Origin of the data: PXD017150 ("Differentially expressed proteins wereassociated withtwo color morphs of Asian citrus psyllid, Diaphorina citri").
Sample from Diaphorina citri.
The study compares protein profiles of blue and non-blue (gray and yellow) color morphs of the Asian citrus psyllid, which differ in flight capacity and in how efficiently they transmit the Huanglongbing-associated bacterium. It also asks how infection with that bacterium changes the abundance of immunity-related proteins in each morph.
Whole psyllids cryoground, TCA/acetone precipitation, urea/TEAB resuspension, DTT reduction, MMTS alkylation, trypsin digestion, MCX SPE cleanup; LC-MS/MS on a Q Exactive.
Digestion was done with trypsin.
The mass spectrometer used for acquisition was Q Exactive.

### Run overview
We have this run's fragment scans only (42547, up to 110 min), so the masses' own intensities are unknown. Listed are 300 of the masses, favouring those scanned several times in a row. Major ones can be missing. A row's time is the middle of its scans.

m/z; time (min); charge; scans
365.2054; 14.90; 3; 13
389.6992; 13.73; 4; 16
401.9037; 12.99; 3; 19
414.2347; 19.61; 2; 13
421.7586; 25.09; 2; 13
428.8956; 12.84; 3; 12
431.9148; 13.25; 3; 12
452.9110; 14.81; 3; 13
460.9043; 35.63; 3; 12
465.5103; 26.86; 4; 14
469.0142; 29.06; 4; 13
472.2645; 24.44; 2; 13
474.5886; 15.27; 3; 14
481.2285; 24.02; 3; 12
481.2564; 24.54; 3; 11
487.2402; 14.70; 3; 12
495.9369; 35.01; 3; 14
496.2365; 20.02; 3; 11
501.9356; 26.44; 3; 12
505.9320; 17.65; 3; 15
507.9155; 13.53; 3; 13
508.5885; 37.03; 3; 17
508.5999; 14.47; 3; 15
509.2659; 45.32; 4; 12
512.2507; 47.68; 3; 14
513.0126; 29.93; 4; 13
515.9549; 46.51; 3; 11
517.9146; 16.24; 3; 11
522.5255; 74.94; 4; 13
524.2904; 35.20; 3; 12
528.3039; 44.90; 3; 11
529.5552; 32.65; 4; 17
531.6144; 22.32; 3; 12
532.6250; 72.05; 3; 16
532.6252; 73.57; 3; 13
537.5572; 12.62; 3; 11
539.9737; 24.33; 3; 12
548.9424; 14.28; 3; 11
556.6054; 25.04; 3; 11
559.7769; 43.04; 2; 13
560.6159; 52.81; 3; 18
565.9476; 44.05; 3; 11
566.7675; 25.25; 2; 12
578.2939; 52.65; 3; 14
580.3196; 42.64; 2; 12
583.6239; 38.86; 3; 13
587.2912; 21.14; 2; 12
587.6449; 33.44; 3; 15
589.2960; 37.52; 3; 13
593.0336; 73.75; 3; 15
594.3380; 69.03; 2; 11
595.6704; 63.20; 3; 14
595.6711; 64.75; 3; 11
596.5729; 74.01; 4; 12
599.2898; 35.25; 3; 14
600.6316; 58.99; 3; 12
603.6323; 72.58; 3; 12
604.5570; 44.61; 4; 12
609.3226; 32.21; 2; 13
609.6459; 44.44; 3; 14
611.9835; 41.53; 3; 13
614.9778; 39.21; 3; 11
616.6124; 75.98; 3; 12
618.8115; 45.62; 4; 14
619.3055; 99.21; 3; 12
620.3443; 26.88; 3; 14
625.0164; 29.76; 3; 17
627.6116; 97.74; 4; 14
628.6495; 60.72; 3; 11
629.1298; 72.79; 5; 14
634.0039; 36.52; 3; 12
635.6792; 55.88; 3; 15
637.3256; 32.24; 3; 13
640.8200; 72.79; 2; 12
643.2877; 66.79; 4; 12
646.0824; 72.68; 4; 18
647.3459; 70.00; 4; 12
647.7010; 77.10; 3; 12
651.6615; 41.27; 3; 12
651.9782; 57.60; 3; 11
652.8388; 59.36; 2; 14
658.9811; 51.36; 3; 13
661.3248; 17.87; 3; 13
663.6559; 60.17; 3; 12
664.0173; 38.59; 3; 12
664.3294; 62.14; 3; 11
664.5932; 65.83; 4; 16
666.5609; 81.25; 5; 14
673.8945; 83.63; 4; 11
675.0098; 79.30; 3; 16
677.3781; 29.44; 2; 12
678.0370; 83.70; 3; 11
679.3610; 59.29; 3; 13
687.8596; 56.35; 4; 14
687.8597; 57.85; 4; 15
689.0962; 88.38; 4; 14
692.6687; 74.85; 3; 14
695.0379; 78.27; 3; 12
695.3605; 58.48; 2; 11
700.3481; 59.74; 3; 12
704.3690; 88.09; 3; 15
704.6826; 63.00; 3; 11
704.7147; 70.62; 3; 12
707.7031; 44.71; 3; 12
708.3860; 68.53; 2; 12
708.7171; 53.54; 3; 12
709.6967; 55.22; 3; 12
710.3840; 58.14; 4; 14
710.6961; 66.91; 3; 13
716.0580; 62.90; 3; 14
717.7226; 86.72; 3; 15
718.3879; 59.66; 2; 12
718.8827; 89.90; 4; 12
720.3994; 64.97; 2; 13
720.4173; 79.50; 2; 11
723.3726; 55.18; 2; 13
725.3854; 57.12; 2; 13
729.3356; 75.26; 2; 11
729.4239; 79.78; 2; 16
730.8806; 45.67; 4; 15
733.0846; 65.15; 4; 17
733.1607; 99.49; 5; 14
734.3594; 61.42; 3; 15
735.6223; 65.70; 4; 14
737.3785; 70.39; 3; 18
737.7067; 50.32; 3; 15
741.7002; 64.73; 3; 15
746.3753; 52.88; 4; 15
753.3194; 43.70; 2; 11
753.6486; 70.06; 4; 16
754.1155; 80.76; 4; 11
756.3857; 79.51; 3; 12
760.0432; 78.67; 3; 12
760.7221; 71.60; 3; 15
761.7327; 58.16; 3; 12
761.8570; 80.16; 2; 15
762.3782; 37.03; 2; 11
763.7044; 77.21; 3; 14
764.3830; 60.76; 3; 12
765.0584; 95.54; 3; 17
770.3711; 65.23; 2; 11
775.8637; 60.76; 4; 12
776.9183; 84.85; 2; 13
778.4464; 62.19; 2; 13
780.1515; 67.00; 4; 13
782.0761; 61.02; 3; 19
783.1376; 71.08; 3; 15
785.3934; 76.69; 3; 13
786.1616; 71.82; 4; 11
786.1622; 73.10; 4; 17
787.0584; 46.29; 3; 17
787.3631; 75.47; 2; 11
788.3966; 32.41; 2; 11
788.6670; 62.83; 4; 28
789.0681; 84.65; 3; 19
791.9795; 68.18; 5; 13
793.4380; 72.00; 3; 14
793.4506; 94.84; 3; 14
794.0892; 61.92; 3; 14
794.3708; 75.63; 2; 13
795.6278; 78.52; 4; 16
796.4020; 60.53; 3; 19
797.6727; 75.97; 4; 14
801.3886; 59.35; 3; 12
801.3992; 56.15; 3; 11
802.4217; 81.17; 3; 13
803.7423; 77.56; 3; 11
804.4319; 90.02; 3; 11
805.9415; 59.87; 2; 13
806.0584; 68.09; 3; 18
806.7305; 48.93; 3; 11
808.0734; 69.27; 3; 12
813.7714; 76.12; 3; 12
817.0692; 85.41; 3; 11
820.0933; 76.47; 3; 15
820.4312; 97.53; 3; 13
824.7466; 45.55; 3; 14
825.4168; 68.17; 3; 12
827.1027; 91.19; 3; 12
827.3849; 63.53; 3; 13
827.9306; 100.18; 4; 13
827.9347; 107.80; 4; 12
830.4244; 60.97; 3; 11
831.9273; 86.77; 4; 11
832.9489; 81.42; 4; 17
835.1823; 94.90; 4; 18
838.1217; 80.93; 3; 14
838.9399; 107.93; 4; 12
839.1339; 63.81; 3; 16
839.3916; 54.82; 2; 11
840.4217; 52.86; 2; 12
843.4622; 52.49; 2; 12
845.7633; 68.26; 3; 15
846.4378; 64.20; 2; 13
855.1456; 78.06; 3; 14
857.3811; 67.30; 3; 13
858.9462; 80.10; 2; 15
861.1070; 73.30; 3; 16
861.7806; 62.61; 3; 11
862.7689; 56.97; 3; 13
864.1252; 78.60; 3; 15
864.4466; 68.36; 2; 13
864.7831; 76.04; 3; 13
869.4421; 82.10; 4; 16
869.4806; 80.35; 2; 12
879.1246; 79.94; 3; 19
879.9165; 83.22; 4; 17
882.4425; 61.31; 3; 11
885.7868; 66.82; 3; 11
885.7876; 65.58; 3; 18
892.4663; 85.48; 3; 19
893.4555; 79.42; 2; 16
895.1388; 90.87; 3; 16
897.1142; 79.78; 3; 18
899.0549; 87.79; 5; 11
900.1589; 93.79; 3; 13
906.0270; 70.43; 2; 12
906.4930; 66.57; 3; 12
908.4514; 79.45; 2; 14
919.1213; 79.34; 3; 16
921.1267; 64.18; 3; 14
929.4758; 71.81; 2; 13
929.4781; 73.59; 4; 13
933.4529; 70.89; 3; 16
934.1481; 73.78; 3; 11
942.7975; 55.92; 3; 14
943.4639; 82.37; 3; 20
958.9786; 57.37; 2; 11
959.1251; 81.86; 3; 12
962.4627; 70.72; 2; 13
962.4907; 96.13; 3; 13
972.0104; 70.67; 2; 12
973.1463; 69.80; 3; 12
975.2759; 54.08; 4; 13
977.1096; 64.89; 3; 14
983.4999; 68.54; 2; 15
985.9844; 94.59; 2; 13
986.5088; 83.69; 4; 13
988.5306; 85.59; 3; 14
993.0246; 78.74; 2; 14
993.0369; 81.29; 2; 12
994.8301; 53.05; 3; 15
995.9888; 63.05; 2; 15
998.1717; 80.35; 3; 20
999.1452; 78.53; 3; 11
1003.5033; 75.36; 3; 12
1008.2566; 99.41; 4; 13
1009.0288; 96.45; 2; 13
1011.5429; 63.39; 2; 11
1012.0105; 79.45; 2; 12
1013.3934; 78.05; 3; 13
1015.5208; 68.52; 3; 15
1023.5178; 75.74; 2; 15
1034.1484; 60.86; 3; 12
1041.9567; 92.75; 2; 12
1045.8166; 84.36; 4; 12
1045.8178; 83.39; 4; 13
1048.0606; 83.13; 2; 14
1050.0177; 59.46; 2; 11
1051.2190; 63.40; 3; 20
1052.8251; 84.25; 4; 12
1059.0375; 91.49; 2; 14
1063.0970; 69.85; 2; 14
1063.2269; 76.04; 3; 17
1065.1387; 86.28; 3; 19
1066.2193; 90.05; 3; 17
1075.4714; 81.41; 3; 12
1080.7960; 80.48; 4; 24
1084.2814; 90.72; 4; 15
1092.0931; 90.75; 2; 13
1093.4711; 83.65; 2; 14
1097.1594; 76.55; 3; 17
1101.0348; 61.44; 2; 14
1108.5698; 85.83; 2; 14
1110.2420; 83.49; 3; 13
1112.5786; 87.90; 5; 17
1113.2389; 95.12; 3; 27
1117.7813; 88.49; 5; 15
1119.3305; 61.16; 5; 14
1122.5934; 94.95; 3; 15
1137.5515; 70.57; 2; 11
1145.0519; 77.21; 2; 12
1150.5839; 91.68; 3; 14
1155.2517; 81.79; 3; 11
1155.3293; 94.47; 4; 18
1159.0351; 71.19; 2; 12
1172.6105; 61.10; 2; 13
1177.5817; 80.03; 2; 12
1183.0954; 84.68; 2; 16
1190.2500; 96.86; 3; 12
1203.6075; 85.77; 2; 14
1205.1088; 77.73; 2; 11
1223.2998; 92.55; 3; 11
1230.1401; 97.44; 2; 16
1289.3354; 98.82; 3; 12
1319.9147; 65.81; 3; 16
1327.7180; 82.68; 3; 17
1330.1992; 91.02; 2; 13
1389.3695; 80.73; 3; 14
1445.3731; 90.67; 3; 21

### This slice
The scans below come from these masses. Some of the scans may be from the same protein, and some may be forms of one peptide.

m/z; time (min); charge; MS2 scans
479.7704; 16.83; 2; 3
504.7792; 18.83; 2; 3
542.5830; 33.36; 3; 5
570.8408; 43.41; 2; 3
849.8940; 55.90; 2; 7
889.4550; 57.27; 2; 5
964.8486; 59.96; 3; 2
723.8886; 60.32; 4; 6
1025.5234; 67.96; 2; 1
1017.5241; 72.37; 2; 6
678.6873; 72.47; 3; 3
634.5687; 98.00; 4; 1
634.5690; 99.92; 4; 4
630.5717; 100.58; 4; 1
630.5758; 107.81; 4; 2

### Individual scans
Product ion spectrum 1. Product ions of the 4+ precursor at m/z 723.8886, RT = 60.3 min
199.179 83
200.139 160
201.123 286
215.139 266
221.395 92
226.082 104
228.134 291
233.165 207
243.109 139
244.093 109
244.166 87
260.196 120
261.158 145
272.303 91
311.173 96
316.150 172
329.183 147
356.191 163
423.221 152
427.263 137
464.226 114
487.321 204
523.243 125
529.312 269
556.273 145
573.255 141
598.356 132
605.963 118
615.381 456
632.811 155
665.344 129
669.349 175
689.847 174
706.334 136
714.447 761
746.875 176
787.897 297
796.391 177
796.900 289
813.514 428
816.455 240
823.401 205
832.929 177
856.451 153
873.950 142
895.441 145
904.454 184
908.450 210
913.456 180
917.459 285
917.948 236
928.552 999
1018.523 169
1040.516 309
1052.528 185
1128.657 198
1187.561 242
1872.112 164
Peptide call: TINEDKIHTPDLGGTATSIDVVQNIIK
Probability: 99%
Protein: Isocitrate dehydrogenase [NAD] subunit gamma, mitochondrial-like isoform X1 (LOC103516741, A0A1S4EKI7)
Fragment annotation:
200.139 internal-IN-CO
201.123 internal-SI
215.139 b2
226.082 internal-NE-H2O
228.134 internal-IN
243.109 internal-QN
244.093 internal-NE
244.166 y4++
260.196 y2
311.173 b3-H2O
316.150 internal-SID
329.183 b3
356.191 internal-QNI
487.321 y4
573.255 b5
598.356 y5-NH3
615.381 y5
632.811 b11++
714.447 y6
787.897 b15-H2O++
796.900 b15++
813.514 y7
823.401 b16-H2O++
873.950 b17-H2O++
917.459 b18-H2O++
917.948 b18-NH3++
928.552 y8
1040.516 b20++
1052.528 b9
1128.657 y10

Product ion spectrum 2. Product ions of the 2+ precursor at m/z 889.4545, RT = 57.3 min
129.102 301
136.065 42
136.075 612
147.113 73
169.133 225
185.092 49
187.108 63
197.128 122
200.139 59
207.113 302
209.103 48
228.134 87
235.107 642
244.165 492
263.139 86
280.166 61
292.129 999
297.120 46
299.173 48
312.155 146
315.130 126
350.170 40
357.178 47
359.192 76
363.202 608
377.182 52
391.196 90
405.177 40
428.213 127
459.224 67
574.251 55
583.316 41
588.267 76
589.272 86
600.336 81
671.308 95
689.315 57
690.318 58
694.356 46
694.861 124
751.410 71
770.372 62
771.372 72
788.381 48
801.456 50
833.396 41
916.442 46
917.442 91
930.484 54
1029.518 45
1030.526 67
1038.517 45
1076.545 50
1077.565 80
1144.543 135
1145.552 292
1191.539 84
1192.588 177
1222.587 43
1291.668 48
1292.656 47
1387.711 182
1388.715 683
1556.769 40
Peptide call: YAGVPVDFETVQIDPK
Probability: 99%
Protein: Isocitrate dehydrogenase [NAD] subunit gamma, mitochondrial-like isoform X1 (LOC103516741, A0A1S4EKI7)
Fragment annotation:
129.102 y1-H2O
136.075 imm. Y
147.113 y1
169.133 internal-VP-CO
197.128 internal-VP
200.139 internal-VQ-CO
207.113 a2
228.134 internal-VQ
235.107 b2
244.165 y2
292.129 b3
312.155 internal-PVD
357.178 internal-QID
359.192 y3
363.202 a4
391.196 b4
459.224 internal-PVDF
588.267 internal-PVDFE
600.336 y5
689.315 internal-PVDFET
694.356 y12++
1387.711 y12

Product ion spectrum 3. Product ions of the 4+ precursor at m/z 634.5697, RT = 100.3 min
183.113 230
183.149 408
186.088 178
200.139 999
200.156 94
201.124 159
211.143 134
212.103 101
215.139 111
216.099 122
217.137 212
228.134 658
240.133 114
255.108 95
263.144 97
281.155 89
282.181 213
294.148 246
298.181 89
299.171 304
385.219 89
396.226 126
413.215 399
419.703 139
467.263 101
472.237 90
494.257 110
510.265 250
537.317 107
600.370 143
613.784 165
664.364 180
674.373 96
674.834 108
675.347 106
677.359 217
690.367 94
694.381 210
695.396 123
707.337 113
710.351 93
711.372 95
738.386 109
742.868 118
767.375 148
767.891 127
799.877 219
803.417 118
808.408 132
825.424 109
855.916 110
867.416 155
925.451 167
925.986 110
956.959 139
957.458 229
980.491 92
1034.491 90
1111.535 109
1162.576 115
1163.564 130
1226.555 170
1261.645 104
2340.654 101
Peptide call: NIANPIAMLNASVDMLEHLGHM[Oxidation]K
Probability: 98%
Protein: Isocitrate dehydrogenase [NAD] subunit gamma, mitochondrial-like isoform X1 (LOC103516741, A0A1S4EKI7)
Fragment annotation:
183.149 internal-PI-CO
186.088 internal-AN
200.139 a2
211.143 internal-PI
212.103 internal-NP
228.134 b2
282.181 internal-PIA
294.148 y2
299.171 b3
385.219 a4
413.215 b4
510.265 b5
613.784 y10++
674.373 y6-CH4SO
677.359 b7-NH3
694.381 b7
803.417 y7-CH4SO
808.408 b8-NH3
825.424 b8
855.916 y15++
867.416 y7
956.959 y17++
957.458 y17++ iso1
980.491 y8
1111.535 y9
1226.555 y10

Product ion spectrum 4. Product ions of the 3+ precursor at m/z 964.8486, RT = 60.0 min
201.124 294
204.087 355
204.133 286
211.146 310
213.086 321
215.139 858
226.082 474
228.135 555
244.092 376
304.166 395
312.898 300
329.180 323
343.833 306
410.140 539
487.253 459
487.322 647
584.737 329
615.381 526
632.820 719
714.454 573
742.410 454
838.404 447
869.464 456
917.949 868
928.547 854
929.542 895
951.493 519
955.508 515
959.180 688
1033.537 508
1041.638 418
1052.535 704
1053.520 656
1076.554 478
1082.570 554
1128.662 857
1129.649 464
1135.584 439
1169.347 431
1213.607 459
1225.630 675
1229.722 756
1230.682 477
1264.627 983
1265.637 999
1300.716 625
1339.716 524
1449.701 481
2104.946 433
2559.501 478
Same neutral mass as scan 1, at another charge and at about the same time. The peaks in common include scan 1's b3, b9, b11++, y4, y5, y6, y8 and y10.
Peptide call: TINEDKIHTPDLGGTATSIDVVQNIIK
Probability: 90%
Protein: Isocitrate dehydrogenase [NAD] subunit gamma, mitochondrial-like isoform X1 (LOC103516741, A0A1S4EKI7)
Fragment annotation:
201.124 internal-SI
213.086 internal-PD
215.139 b2
226.082 internal-NE-H2O
228.135 internal-IN
244.092 internal-NE
329.180 b3
487.322 y4
615.381 y5
632.820 b11++
714.454 y6
917.949 b18-NH3++
928.547 y8
929.542 y8 iso1
951.493 b8
959.180 precursor-NH3+++
1041.638 y9
1052.535 b9
1128.662 y10
1229.722 y11
1264.627 b11
1265.637 b11 iso1
1339.716 y25++

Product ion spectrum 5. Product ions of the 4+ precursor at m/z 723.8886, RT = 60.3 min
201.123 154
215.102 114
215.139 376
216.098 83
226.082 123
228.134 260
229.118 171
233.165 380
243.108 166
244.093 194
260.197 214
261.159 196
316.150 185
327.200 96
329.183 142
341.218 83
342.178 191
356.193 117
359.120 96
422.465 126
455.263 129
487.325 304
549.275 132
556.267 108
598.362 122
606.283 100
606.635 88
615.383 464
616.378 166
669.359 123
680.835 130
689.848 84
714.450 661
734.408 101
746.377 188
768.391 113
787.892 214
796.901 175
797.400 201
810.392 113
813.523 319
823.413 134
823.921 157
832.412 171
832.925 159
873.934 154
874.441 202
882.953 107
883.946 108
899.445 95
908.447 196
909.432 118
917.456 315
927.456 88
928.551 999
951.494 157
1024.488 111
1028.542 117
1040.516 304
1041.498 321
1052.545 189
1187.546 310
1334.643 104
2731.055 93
The same precursor as scan 1 and at about the same time. The peaks in common include scan 1's b15++, b20++, y2, y4, y5, y6, y7 and y8.
Peptide call: TINEDKIHTPDLGGTATSIDVVQNIIK
Probability: 99%
Protein: Isocitrate dehydrogenase [NAD] subunit gamma, mitochondrial-like isoform X1 (LOC103516741, A0A1S4EKI7)
Fragment annotation:
201.123 internal-SI
215.102 internal-DV
215.139 b2
216.098 internal-GGT
226.082 internal-NE-H2O
228.134 internal-IN
229.118 internal-DL
243.108 internal-QN
244.093 internal-NE
260.197 y2
316.150 internal-SID
329.183 b3
341.218 internal-NII
342.178 internal-VQN
356.193 internal-QNI
359.120 internal-NED
455.263 internal-VQNI
487.325 y4
598.362 y5-NH3
615.383 y5
680.835 b12-NH3++
714.450 y6
746.377 b14++
787.892 b15-H2O++
796.901 b15++
797.400 b7-NH3
813.523 y7
823.413 b16-H2O++
823.921 b16-H2O++ iso1
832.412 b16++
873.934 b17-H2O++
874.441 b17-NH3++
882.953 b17++
917.456 b18-H2O++
928.551 y8
951.494 b8
1040.516 b20++
1052.545 b9

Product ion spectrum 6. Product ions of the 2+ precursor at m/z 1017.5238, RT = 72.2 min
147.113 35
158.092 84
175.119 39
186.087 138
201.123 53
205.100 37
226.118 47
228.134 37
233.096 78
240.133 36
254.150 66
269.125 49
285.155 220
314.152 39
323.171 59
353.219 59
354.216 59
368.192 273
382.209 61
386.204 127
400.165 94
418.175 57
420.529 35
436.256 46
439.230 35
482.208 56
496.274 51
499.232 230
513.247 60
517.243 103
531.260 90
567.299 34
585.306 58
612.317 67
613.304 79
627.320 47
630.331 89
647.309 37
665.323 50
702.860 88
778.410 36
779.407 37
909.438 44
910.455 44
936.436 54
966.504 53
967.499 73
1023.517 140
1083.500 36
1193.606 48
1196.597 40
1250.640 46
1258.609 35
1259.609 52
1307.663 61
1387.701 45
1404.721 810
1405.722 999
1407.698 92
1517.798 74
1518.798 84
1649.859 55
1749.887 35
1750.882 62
Peptide call: NAVTMLPGGGIGPELMSYVK
Probability: 99%
Protein: Isocitrate dehydrogenase [NAD] subunit gamma, mitochondrial-like isoform X1 (LOC103516741, A0A1S4EKI7)
Fragment annotation:
147.113 y1
158.092 a2
186.087 b2
201.123 internal-VT
205.100 internal-TM-CO
228.134 internal-GGI
233.096 internal-TM
269.125 internal-PGGG
285.155 b3
368.192 b4-H2O
382.209 internal-PGGGI
386.204 b4
439.230 internal-PGGGIG
496.274 y4
499.232 b5-H2O
517.243 b5
612.317 b6-H2O
613.304 b6-NH3
627.320 y5
630.331 b6
702.860 y14++
966.504 y8
1023.517 y9
1193.606 y11
1250.640 y12
1307.663 y13
1387.701 y14-NH3
1404.721 y14
1405.722 y14 iso1
1517.798 y15
1518.798 y15 iso1
1749.887 y17
1750.882 y17 iso1

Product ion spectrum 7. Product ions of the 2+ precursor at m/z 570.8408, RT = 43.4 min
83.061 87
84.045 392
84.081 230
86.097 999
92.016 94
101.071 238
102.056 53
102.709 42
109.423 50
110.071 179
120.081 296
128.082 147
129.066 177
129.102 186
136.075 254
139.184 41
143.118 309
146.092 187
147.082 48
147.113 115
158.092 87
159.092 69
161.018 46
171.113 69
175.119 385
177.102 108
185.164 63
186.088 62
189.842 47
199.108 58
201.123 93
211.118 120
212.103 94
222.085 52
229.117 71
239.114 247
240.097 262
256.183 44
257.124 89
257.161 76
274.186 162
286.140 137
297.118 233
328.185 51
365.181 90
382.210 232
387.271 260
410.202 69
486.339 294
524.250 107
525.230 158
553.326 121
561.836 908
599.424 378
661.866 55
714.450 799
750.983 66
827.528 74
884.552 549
Peptide call: QQGIDIVIVR
Probability: 99%
Protein: Isocitrate dehydrogenase [NAD] subunit gamma, mitochondrial-like isoform X1 (LOC103516741, A0A1S4EKI7)
Fragment annotation:
84.045 imm. Q-NH3
86.097 imm. L/I
101.071 a1
143.118 internal-GI-CO
158.092 y1-NH3
171.113 internal-GI
175.119 y1
186.088 internal-QG
201.123 internal-ID-CO
229.117 internal-ID
239.114 b2-H2O
240.097 b2-NH3
257.124 b2
257.161 y2-NH3
274.186 y2
286.140 internal-GID
297.118 b3-NH3
328.185 internal-DIV
387.271 y3
410.202 b4-NH3
486.339 y4
524.250 b5-H2O
525.230 b5-NH3
561.836 precursor-H2O++
599.424 y5
714.450 y6
827.528 y7
884.552 y8

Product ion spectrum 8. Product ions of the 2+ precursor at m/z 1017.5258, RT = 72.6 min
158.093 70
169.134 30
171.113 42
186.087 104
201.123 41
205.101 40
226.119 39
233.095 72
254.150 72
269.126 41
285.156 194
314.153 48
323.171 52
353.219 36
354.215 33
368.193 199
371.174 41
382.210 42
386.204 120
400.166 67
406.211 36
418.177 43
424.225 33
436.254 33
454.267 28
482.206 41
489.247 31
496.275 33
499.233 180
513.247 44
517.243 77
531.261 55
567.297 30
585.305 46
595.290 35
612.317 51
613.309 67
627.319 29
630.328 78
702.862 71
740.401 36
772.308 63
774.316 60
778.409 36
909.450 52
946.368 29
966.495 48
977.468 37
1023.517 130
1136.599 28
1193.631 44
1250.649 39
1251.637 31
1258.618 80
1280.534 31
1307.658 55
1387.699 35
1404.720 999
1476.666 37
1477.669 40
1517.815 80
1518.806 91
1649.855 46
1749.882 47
The same precursor as scan 6 and at about the same time. Shared peaks include scan 6's y9, y11, y12, y13, y14, y14++, y15 and y17.
Peptide call: NAVTMLPGGGIGPELMSYVK
Probability: 99%
Protein: Isocitrate dehydrogenase [NAD] subunit gamma, mitochondrial-like isoform X1 (LOC103516741, A0A1S4EKI7)
Fragment annotation:
158.093 a2
171.113 internal-AV
186.087 b2
201.123 internal-VT
205.101 internal-TM-CO
233.095 internal-TM
269.126 internal-PGGG
285.156 b3
368.193 b4-H2O
382.210 internal-PGGGI
386.204 b4
489.247 a5
496.275 y4
499.233 b5-H2O
517.243 b5
612.317 b6-H2O
613.309 b6-NH3
627.319 y5
630.328 b6
702.862 y14++
740.401 y6
966.495 y8
1023.517 y9
1136.599 y10
1193.631 y11
1250.649 y12
1307.658 y13
1387.699 y14-NH3
1404.720 y14
1517.815 y15
1518.806 y15 iso1
1749.882 y17

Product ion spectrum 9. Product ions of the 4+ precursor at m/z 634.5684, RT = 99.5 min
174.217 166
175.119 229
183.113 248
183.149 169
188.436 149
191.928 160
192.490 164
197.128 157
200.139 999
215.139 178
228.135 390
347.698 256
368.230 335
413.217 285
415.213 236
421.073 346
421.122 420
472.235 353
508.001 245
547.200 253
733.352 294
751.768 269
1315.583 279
Peptide call: NIANPIAMLNASVDM[Oxidation]LEHLGHMK
Probability: 35%
Other contenders: NIANPIAM[Oxidation]LNASVDMLEHLGHMK [25%]; something else [40%]
Protein: Isocitrate dehydrogenase [NAD] subunit gamma, mitochondrial-like isoform X1 (LOC103516741, A0A1S4EKI7), if the peptide is right
Fragment annotation, taking the likeliest candidate:
200.139 a2
228.135 b2
413.217 b4
415.213 y3
472.235 y4
733.352 y13-H2O++

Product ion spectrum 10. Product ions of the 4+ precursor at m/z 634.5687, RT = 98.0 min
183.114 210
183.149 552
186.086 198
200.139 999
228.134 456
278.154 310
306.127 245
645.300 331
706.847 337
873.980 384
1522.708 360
Peptide call: NIANPIAMLNASVDM[Oxidation]LEHLGHMK
Probability: 45%
Other contenders: NIANPIAM[Oxidation]LNASVDMLEHLGHMK [10%]; NIANPIAMLNASVDMLEHLGHM[Oxidation]K [5%]; something else [40%]
Protein: Isocitrate dehydrogenase [NAD] subunit gamma, mitochondrial-like isoform X1 (LOC103516741, A0A1S4EKI7), if the peptide is right
Fragment annotation, taking the likeliest candidate:
186.086 internal-AN
200.139 a2
228.134 b2
278.154 y2
706.847 y12++

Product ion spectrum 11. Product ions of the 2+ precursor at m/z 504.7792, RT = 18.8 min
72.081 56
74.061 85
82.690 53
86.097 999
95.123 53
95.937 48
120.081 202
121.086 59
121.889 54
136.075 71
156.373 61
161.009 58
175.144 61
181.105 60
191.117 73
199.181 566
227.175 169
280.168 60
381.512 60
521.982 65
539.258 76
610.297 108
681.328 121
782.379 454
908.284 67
Peptide call: IITAANSYR
Probability: 99%
Protein: Isocitrate dehydrogenase [NAD] subunit gamma, mitochondrial-like isoform X1 (LOC103516741, A0A1S4EKI7)
Fragment annotation:
74.061 imm. T
86.097 imm. L/I
136.075 imm. Y
199.181 a2
227.175 b2
539.258 y4
610.297 y5
681.328 y6
782.379 y7

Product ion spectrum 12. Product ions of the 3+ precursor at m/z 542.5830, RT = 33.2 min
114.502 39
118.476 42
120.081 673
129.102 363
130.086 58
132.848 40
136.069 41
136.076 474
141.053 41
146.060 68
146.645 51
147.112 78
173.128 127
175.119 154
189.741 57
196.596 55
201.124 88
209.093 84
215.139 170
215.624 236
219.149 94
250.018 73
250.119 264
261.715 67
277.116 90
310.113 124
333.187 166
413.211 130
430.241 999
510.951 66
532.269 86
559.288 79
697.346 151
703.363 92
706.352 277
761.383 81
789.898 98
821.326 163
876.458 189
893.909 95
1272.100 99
Peptide call: NYGDHYAVFEPGTR
Probability: 99%
Protein: Isocitrate dehydrogenase [NAD] subunit gamma, mitochondrial-like isoform X1 (LOC103516741, A0A1S4EKI7)
Fragment annotation:
120.081 imm. F
136.076 imm. Y
175.119 y1
215.624 y4++
250.119 a2
277.116 internal-FE
310.113 internal-GDH
333.187 y3
413.211 y4-NH3
430.241 y4
559.288 y5
706.352 y6
821.326 b7
876.458 y8

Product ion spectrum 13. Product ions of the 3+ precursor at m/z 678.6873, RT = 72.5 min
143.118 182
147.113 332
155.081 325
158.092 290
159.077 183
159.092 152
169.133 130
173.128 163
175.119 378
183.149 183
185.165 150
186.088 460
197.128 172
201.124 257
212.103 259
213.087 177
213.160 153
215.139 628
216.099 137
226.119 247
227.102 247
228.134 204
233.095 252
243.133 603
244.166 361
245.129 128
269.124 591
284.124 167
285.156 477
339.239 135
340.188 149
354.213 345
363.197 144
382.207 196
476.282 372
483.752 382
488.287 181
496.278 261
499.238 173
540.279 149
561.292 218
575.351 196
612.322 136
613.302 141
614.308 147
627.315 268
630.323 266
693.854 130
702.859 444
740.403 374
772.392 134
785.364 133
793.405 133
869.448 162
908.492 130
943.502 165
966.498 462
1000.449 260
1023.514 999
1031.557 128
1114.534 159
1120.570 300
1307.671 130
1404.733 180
Same neutral mass as scan 8, at another charge and at about the same time. The peaks in common include scan 8's y4, y5, y6, y8, y9, y13, y14 and y14++.
Peptide call: NAVTMLPGGGIGPELMSYVK
Probability: 99%
Protein: Isocitrate dehydrogenase [NAD] subunit gamma, mitochondrial-like isoform X1 (LOC103516741, A0A1S4EKI7)
Fragment annotation:
147.113 y1
158.092 a2
186.088 b2
212.103 internal-PGG
228.134 internal-GGI
269.124 internal-PGGG
284.124 internal-GPE
285.156 b3
340.188 internal-PEL
382.207 internal-PGGGI
483.752 y8++
496.278 y4
499.238 b5-H2O
612.322 b6-H2O
613.302 b6-NH3
627.315 y5
630.323 b6
693.854 y14-H2O++
702.859 y14++
740.403 y6
869.448 y7
966.498 y8
1023.514 y9
1307.671 y13
1404.733 y14

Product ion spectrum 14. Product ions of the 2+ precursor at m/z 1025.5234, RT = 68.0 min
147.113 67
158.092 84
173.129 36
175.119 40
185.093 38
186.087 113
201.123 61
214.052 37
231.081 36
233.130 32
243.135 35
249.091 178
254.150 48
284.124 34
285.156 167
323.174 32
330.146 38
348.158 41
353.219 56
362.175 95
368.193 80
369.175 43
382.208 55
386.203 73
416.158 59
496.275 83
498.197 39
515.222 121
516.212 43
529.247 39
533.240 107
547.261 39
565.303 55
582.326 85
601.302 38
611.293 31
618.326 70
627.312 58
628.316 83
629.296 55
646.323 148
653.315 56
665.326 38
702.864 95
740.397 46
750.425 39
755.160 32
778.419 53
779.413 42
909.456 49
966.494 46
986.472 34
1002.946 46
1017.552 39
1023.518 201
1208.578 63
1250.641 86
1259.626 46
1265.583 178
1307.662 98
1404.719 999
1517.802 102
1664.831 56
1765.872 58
Against scan 13, this peptide measures about 15.99 Da heavier. Recurring here: scan 13's y4, y5, y6, y8, y9, y13, y14 and y14++. Moved by the same mass: that scan's b6 to 646.323.
Peptide call: NAVTM[Oxidation]LPGGGIGPELMSYVK
Probability: 99%
Protein: Isocitrate dehydrogenase [NAD] subunit gamma, mitochondrial-like isoform X1 (LOC103516741, A0A1S4EKI7)
Fragment annotation:
147.113 y1
158.092 a2
173.129 internal-VT-CO
186.087 b2
201.123 internal-VT
231.081 internal-TM[Oxidation]-H2O
243.135 internal-EL
249.091 internal-TM[Oxidation]
284.124 internal-GPE
285.156 b3
330.146 internal-VTM[Oxidation]-H2O
348.158 internal-VTM[Oxidation]
362.175 internal-TM[Oxidation]L
368.193 b4-H2O
369.175 b4-NH3
382.208 internal-PGGGI
386.203 b4
496.275 y4
515.222 b5-H2O
516.212 b5-NH3
533.240 b5
582.326 b6-CH4SO
618.326 a6
627.312 y5
628.316 b6-H2O
629.296 b6-NH3
646.323 b6
702.864 y14++
740.397 y6
966.494 y8
1023.518 y9
1250.641 y12
1307.662 y13
1404.719 y14
1517.802 y15
1664.831 y16
1765.872 y17

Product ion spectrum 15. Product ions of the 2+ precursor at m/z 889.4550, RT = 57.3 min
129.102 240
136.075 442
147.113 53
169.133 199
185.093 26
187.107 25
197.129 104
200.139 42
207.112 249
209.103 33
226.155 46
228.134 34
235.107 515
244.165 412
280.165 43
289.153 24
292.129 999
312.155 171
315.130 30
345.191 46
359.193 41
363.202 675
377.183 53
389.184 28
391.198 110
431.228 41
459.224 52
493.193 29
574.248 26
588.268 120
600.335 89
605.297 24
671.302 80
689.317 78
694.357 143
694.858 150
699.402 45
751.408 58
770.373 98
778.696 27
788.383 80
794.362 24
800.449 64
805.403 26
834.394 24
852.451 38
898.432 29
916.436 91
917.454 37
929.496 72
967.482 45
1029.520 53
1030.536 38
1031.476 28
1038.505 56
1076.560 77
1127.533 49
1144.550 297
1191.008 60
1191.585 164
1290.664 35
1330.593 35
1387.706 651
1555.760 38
The same precursor as scan 2 and at about the same time. Shared peaks include scan 2's b3, b4, y1, y2, y3, y5, y12 and y12++.
Peptide call: YAGVPVDFETVQIDPK
Probability: 99%
Protein: Isocitrate dehydrogenase [NAD] subunit gamma, mitochondrial-like isoform X1 (LOC103516741, A0A1S4EKI7)
Fragment annotation:
129.102 y1-H2O
136.075 imm. Y
147.113 y1
169.133 internal-VP-CO
197.129 internal-VP
200.139 internal-VQ-CO
207.112 a2
226.155 y2-H2O
228.134 internal-VQ
235.107 b2
244.165 y2
292.129 b3
312.155 internal-PVD
359.193 y3
363.202 a4
391.198 b4
459.224 internal-PVDF
493.193 internal-DFET
588.268 internal-PVDFE
600.335 y5
689.317 internal-PVDFET
694.357 y12++
694.858 y12++ iso1
699.402 y6
800.449 y7
929.496 y8
1076.560 y9
1191.585 y10
1290.664 y11
1387.706 y12

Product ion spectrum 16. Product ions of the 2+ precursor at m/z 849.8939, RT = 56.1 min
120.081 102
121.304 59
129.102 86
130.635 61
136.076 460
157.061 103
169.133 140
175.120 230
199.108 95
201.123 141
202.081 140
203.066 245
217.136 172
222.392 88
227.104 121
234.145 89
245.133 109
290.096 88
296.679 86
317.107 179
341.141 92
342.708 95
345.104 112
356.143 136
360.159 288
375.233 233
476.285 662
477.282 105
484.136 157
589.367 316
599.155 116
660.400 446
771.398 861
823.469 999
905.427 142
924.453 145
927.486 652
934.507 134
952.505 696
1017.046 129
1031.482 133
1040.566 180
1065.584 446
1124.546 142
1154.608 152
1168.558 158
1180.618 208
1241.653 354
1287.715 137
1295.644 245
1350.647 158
Peptide call: SDSNDDLEYAITSIR
Probability: 99%
Protein: Isocitrate dehydrogenase [NAD] subunit gamma, mitochondrial-like isoform X1 (LOC103516741, A0A1S4EKI7)
Fragment annotation:
136.076 imm. Y
175.120 y1
201.123 internal-SI
202.081 internal-SN
203.066 b2
290.096 b3
317.107 internal-DSN
345.104 internal-NDD
375.233 y3
476.285 y4
589.367 y5
660.400 y6
823.469 y7
934.507 y8-H2O
952.505 y8
1065.584 y9
1180.618 y10
1295.644 y11

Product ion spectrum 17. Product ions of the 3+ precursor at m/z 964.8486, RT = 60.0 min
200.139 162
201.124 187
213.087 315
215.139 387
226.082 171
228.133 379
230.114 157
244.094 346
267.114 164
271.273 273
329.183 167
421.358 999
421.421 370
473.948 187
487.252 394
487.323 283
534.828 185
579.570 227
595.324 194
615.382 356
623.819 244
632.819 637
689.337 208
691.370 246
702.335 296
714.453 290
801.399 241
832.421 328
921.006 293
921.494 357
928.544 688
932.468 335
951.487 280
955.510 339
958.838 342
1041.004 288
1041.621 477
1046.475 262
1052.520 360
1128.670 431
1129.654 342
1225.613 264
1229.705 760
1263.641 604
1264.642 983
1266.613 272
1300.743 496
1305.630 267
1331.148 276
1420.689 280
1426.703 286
Same precursor as scan 4 and at about the same time. Recurring here: scan 4's b11++, y4, y5, y6, y8, y9, y10 and y11.
Peptide call: TINEDKIHTPDLGGTATSIDVVQNIIK
Probability: 99%
Protein: Isocitrate dehydrogenase [NAD] subunit gamma, mitochondrial-like isoform X1 (LOC103516741, A0A1S4EKI7)
Fragment annotation:
200.139 internal-IN-CO
201.124 internal-SI
213.087 internal-PD
215.139 b2
226.082 internal-NE-H2O
228.133 internal-IN
230.114 internal-GTA
244.094 internal-NE
329.183 b3
487.323 y4
615.382 y5
623.819 b11-H2O++
632.819 b11++
714.453 y6
832.421 b16++
921.006 y18++
928.544 y8
951.487 b8
958.838 precursor-H2O+++
1041.621 y9
1052.520 b9
1128.670 y10
1229.705 y11
1300.743 y12

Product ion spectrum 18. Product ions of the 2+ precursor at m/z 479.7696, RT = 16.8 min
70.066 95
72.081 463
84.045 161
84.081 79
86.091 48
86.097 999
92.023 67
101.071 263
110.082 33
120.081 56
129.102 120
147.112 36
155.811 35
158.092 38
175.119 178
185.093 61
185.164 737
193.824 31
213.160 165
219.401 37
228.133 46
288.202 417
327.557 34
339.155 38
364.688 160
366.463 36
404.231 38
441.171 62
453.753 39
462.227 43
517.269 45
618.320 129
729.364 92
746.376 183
Peptide call: LVQTNDLR
Probability: 99%
Protein: Isocitrate dehydrogenase [NAD] subunit gamma, mitochondrial-like isoform X1 (LOC103516741, A0A1S4EKI7)
Fragment annotation:
72.081 imm. V
84.045 imm. Q-NH3
86.097 imm. L/I
101.071 imm. Q
158.092 y1-NH3
175.119 y1
185.164 a2
213.160 b2
228.133 internal-VQ
288.202 y2
364.688 y6-H2O++
517.269 y4
618.320 y5
746.376 y6

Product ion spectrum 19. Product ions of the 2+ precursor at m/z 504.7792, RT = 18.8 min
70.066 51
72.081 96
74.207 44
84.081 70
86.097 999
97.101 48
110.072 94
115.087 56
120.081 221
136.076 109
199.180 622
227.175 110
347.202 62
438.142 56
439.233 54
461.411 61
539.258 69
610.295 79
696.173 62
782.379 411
The same precursor as scan 11 and at about the same time. Shared peaks include scan 11's b2, y4, y5 and y7.
Peptide call: IITAANSYR
Probability: 90%
Protein: Isocitrate dehydrogenase [NAD] subunit gamma, mitochondrial-like isoform X1 (LOC103516741, A0A1S4EKI7)
Fragment annotation:
86.097 imm. L/I
136.076 imm. Y
199.180 a2
227.175 b2
439.233 y8-H2O++
539.258 y4
610.295 y5
782.379 y7

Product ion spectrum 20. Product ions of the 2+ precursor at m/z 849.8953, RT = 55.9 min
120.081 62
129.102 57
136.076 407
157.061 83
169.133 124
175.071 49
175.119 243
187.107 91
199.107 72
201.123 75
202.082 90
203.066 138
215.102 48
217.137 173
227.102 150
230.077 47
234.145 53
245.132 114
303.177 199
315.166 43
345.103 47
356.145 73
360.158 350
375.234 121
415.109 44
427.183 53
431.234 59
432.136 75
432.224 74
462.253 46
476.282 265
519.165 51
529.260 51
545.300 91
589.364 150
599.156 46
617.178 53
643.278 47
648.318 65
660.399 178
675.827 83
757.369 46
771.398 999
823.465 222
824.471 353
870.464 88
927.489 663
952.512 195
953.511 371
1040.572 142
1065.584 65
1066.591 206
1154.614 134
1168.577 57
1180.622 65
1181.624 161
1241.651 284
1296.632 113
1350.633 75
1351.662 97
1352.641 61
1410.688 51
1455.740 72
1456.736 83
The same precursor as scan 16 and at about the same time. The peaks in common include that scan's y3, y4, y5, y6, y7, y8, y9 and y10.
Peptide call: SDSNDDLEYAITSIR
Probability: 99%
Protein: Isocitrate dehydrogenase [NAD] subunit gamma, mitochondrial-like isoform X1 (LOC103516741, A0A1S4EKI7)
Fragment annotation:
136.076 imm. Y
175.071 a2
175.119 y1
203.066 b2
345.103 internal-NDD
375.234 y3
432.136 internal-DSND
476.282 y4
519.165 b5
589.364 y5
617.178 b6-NH3
648.318 y11++
660.399 y6
823.465 y7
952.512 y8
1065.584 y9
1180.622 y10

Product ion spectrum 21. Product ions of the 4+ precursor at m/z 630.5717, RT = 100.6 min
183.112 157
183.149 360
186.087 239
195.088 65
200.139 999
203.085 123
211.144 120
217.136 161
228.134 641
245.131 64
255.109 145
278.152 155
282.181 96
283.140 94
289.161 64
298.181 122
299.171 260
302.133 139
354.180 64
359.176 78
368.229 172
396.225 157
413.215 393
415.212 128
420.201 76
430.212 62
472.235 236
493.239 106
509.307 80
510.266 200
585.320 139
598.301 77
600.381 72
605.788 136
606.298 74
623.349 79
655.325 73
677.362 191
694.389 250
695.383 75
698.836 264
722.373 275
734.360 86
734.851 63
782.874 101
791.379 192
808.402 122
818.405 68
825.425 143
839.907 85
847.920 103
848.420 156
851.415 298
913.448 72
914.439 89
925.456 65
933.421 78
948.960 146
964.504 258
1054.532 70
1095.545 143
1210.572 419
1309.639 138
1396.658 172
Compared with scan 3, this peptide measures about 15.99 Da lighter. Shared peaks include scan 3's b2, b3, b4, b5, b7 and b8. Shifted by that mass: scan 3's y2 to 278.152, y7 to 851.415, y8 to 964.504, y9 to 1095.545, y10 to 1210.572.
Peptide call: NIANPIAMLNASVDMLEHLGHMK
Probability: 99%
Protein: Isocitrate dehydrogenase [NAD] subunit gamma, mitochondrial-like isoform X1 (LOC103516741, A0A1S4EKI7)
Fragment annotation:
183.149 internal-PI-CO
186.087 internal-AN
195.088 internal-GH
200.139 a2
203.085 internal-AM
211.144 internal-PI
217.136 internal-ML-CO
228.134 b2
245.131 internal-ML
278.152 y2
282.181 internal-PIA
283.140 internal-ANP
299.171 b3
302.133 internal-SVD
359.176 internal-MLN
396.225 internal-IANP
413.215 b4
415.212 y3
430.212 internal-AMLN
472.235 y4
493.239 b5-NH3
510.266 b5
585.320 y5
605.788 y10++
623.349 b6
655.325 y11++
677.362 b7-NH3
694.389 b7
698.836 y12++
722.373 y6
734.360 y13++
782.874 y14-NH3++
791.379 y14++
808.402 b8-NH3
825.425 b8
847.920 y15++
848.420 y15++ iso1
851.415 y7
913.448 y16++
948.960 y17++
964.504 y8
1095.545 y9
1210.572 y10
1309.639 y11
1396.658 y12

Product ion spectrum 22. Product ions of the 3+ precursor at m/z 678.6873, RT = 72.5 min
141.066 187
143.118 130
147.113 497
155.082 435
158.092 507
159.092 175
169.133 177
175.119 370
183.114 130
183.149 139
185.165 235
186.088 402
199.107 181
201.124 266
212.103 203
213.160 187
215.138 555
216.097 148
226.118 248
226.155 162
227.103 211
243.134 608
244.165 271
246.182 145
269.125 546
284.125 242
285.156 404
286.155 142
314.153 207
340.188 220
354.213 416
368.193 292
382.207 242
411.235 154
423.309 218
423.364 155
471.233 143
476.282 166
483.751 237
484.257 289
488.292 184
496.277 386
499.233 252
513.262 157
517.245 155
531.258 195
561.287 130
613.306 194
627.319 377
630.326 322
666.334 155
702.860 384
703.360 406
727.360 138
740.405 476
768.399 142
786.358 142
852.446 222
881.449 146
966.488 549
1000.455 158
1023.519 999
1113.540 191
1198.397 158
The same precursor as scan 13 and at about the same time. Shared peaks include that scan's y1, y4, y5, y6, y8, y8++, y9 and y14++.
Peptide call: NAVTMLPGGGIGPELMSYVK
Probability: 99%
Protein: Isocitrate dehydrogenase [NAD] subunit gamma, mitochondrial-like isoform X1 (LOC103516741, A0A1S4EKI7)
Fragment annotation:
147.113 y1
158.092 a2
186.088 b2
212.103 internal-PGG
246.182 y2
269.125 internal-PGGG
284.125 internal-GPE
285.156 b3
340.188 internal-PEL
368.193 b4-H2O
382.207 internal-PGGGI
483.751 y8++
484.257 y8++ iso1
496.277 y4
499.233 b5-H2O
517.245 b5
613.306 b6-NH3
627.319 y5
630.326 b6
702.860 y14++
703.360 y14++ iso1
740.405 y6
966.488 y8
1023.519 y9

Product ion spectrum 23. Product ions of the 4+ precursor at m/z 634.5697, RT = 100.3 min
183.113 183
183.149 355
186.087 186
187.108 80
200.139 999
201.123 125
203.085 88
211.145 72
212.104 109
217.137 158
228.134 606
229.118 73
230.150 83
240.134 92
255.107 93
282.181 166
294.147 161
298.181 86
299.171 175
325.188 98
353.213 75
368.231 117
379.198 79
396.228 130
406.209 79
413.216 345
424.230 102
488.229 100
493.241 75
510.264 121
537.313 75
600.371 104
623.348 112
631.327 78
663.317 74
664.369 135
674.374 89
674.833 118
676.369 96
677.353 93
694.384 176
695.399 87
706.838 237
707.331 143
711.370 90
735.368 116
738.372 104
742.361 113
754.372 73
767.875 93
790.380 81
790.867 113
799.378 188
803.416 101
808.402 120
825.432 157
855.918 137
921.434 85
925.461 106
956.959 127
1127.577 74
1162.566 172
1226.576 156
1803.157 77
The same precursor as scan 3 and at about the same time. Shared peaks include that scan's b4, b5, b7, b8, y2, y10, y15++ and y17++.
Peptide call: NIANPIAMLNASVDMLEHLGHM[Oxidation]K
Probability: 99%
Protein: Isocitrate dehydrogenase [NAD] subunit gamma, mitochondrial-like isoform X1 (LOC103516741, A0A1S4EKI7)
Fragment annotation:
183.149 internal-PI-CO
186.087 internal-AN
187.108 internal-SV
200.139 a2
203.085 internal-AM
211.145 internal-PI
212.104 internal-NP
228.134 b2
230.150 y2-CH4SO
282.181 internal-PIA
294.147 y2
299.171 b3
325.188 internal-NPI
413.216 b4
424.230 y4-CH4SO
488.229 y4
493.241 b5-NH3
510.264 b5
537.313 y5-CH4SO
623.348 b6
663.317 y11++
674.374 y6-CH4SO
674.833 y12-CH4SO++
676.369 b7-H2O
677.353 b7-NH3
694.384 b7
706.838 y12++
738.372 y6
742.361 y13++
790.380 y14-H2O++
790.867 y14-NH3++
799.378 y14++
803.416 y7-CH4SO
808.402 b8-NH3
825.432 b8
855.918 y15++
921.434 y16++
956.959 y17++
1162.566 y10-CH4SO
1226.576 y10

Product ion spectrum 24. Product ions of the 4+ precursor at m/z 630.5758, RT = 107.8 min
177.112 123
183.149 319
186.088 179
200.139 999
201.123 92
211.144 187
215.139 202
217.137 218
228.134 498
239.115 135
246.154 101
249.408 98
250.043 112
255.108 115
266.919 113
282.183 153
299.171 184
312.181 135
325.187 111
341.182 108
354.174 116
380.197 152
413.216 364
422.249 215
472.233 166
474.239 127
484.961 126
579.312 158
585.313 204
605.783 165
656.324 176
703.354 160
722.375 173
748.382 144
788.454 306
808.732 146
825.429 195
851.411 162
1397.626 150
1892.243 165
The same precursor as scan 21, but 7 min later. The peaks in common include that scan's b3, b4, b8, y4, y5, y6, y7 and y10++.
Peptide call: NIANPIAMLNASVDMLEHLGHMK
Probability: 90%
Protein: Isocitrate dehydrogenase [NAD] subunit gamma, mitochondrial-like isoform X1 (LOC103516741, A0A1S4EKI7)
Fragment annotation:
183.149 internal-PI-CO
186.088 internal-AN
200.139 a2
211.144 internal-PI
228.134 b2
282.183 internal-PIA
299.171 b3
325.187 internal-NPI
413.216 b4
472.233 y4
474.239 y8-NH3++
585.313 y5
605.783 y10++
722.375 y6
825.429 b8
851.411 y7

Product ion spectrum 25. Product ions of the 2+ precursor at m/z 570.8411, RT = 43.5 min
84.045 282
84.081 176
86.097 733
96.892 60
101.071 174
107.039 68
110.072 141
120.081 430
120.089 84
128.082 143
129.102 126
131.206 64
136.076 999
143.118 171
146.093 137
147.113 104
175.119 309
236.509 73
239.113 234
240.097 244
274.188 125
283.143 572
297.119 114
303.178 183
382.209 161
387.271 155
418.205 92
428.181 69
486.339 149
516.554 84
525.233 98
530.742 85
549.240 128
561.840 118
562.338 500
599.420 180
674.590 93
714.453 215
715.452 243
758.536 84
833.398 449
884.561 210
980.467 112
Same precursor as scan 7 and at about the same time. Shared peaks include that scan's y1, y2, y3, y4, y5, y6 and y8.
Peptide call: QQGIDIVIVR
Probability: 99%
Protein: Isocitrate dehydrogenase [NAD] subunit gamma, mitochondrial-like isoform X1 (LOC103516741, A0A1S4EKI7)
Fragment annotation:
84.045 imm. Q-NH3
86.097 imm. L/I
101.071 a1
175.119 y1
239.113 b2-H2O
240.097 b2-NH3
274.188 y2
297.119 b3-NH3
387.271 y3
486.339 y4
525.233 b5-NH3
561.840 precursor-H2O++
599.420 y5
714.453 y6
884.561 y8

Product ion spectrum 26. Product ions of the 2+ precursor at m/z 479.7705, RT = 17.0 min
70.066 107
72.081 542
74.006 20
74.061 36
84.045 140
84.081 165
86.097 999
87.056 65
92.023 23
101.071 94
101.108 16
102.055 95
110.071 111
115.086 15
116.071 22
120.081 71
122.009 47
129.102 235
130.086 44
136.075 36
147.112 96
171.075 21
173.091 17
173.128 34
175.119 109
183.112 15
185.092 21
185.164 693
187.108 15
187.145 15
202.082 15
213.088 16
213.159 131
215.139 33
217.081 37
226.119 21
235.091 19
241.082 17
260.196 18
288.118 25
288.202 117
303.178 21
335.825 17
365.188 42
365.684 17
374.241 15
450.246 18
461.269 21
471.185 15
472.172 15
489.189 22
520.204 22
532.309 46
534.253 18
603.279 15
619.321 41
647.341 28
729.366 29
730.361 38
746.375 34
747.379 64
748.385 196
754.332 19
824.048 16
The same precursor as scan 18 and at about the same time. Shared peaks include that scan's b2, y1, y2 and y6.
Peptide call: LVQTNDLR
Probability: 65%
Other contenders: something else [35%]
Protein: Isocitrate dehydrogenase [NAD] subunit gamma, mitochondrial-like isoform X1 (LOC103516741, A0A1S4EKI7), if the peptide is right
Fragment annotation:
72.081 imm. V
74.061 imm. T
84.045 imm. Q-NH3
86.097 imm. L/I
87.056 imm. N
101.071 imm. Q
175.119 y1
185.164 a2
213.159 b2
288.202 y2
729.366 y6-NH3
746.375 y6

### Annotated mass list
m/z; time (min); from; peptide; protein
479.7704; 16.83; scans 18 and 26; LVQTNDLR; Isocitrate dehydrogenase [NAD] subunit gamma, mitochondrial-like isoform X1 (A0A1S4EKI7)
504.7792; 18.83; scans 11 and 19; IITAANSYR; Isocitrate dehydrogenase [NAD] subunit gamma, mitochondrial-like isoform X1 (A0A1S4EKI7)
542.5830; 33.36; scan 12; NYGDHYAVFEPGTR; Isocitrate dehydrogenase [NAD] subunit gamma, mitochondrial-like isoform X1 (A0A1S4EKI7)
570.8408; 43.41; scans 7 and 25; QQGIDIVIVR; Isocitrate dehydrogenase [NAD] subunit gamma, mitochondrial-like isoform X1 (A0A1S4EKI7)
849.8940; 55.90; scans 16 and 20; SDSNDDLEYAITSIR; Isocitrate dehydrogenase [NAD] subunit gamma, mitochondrial-like isoform X1 (A0A1S4EKI7)
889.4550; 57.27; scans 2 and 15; YAGVPVDFETVQIDPK; Isocitrate dehydrogenase [NAD] subunit gamma, mitochondrial-like isoform X1 (A0A1S4EKI7)
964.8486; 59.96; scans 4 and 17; TINEDKIHTPDLGGTATSIDVVQNIIK; Isocitrate dehydrogenase [NAD] subunit gamma, mitochondrial-like isoform X1 (A0A1S4EKI7)
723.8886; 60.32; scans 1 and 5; TINEDKIHTPDLGGTATSIDVVQNIIK; Isocitrate dehydrogenase [NAD] subunit gamma, mitochondrial-like isoform X1 (A0A1S4EKI7)
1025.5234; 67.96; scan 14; NAVTM[Oxidation]LPGGGIGPELMSYVK; Isocitrate dehydrogenase [NAD] subunit gamma, mitochondrial-like isoform X1 (A0A1S4EKI7)
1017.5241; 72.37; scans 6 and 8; NAVTMLPGGGIGPELMSYVK; Isocitrate dehydrogenase [NAD] subunit gamma, mitochondrial-like isoform X1 (A0A1S4EKI7)
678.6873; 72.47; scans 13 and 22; NAVTMLPGGGIGPELMSYVK; Isocitrate dehydrogenase [NAD] subunit gamma, mitochondrial-like isoform X1 (A0A1S4EKI7)
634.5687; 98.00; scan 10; NIANPIAMLNASVDM[Oxidation]LEHLGHMK (only a guess); Isocitrate dehydrogenase [NAD] subunit gamma, mitochondrial-like isoform X1 (A0A1S4EKI7), if the peptide is right
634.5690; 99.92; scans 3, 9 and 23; NIANPIAMLNASVDMLEHLGHM[Oxidation]K; Isocitrate dehydrogenase [NAD] subunit gamma, mitochondrial-like isoform X1 (A0A1S4EKI7)
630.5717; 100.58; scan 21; NIANPIAMLNASVDMLEHLGHMK; Isocitrate dehydrogenase [NAD] subunit gamma, mitochondrial-like isoform X1 (A0A1S4EKI7)
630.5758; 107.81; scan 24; NIANPIAMLNASVDMLEHLGHMK; Isocitrate dehydrogenase [NAD] subunit gamma, mitochondrial-like isoform X1 (A0A1S4EKI7)

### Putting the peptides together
- Scans 1, 2, 3, 4, 5, 6, 7, 8, 11, 12, 13, 14, 15, 16, 17, 18, 19, 20, 21, 22, 23, 24 and 25: 9 peptides of Isocitrate dehydrogenase [NAD] subunit gamma, mitochondrial-like isoform X1 (LOC103516741, A0A1S4EKI7). These scans cover residues 44-63, 68-98, 147-156, 180-188, 287-300, 310-332 and 344-378 of its 383 residues. Scans 9, 10 and 26 may belong here too.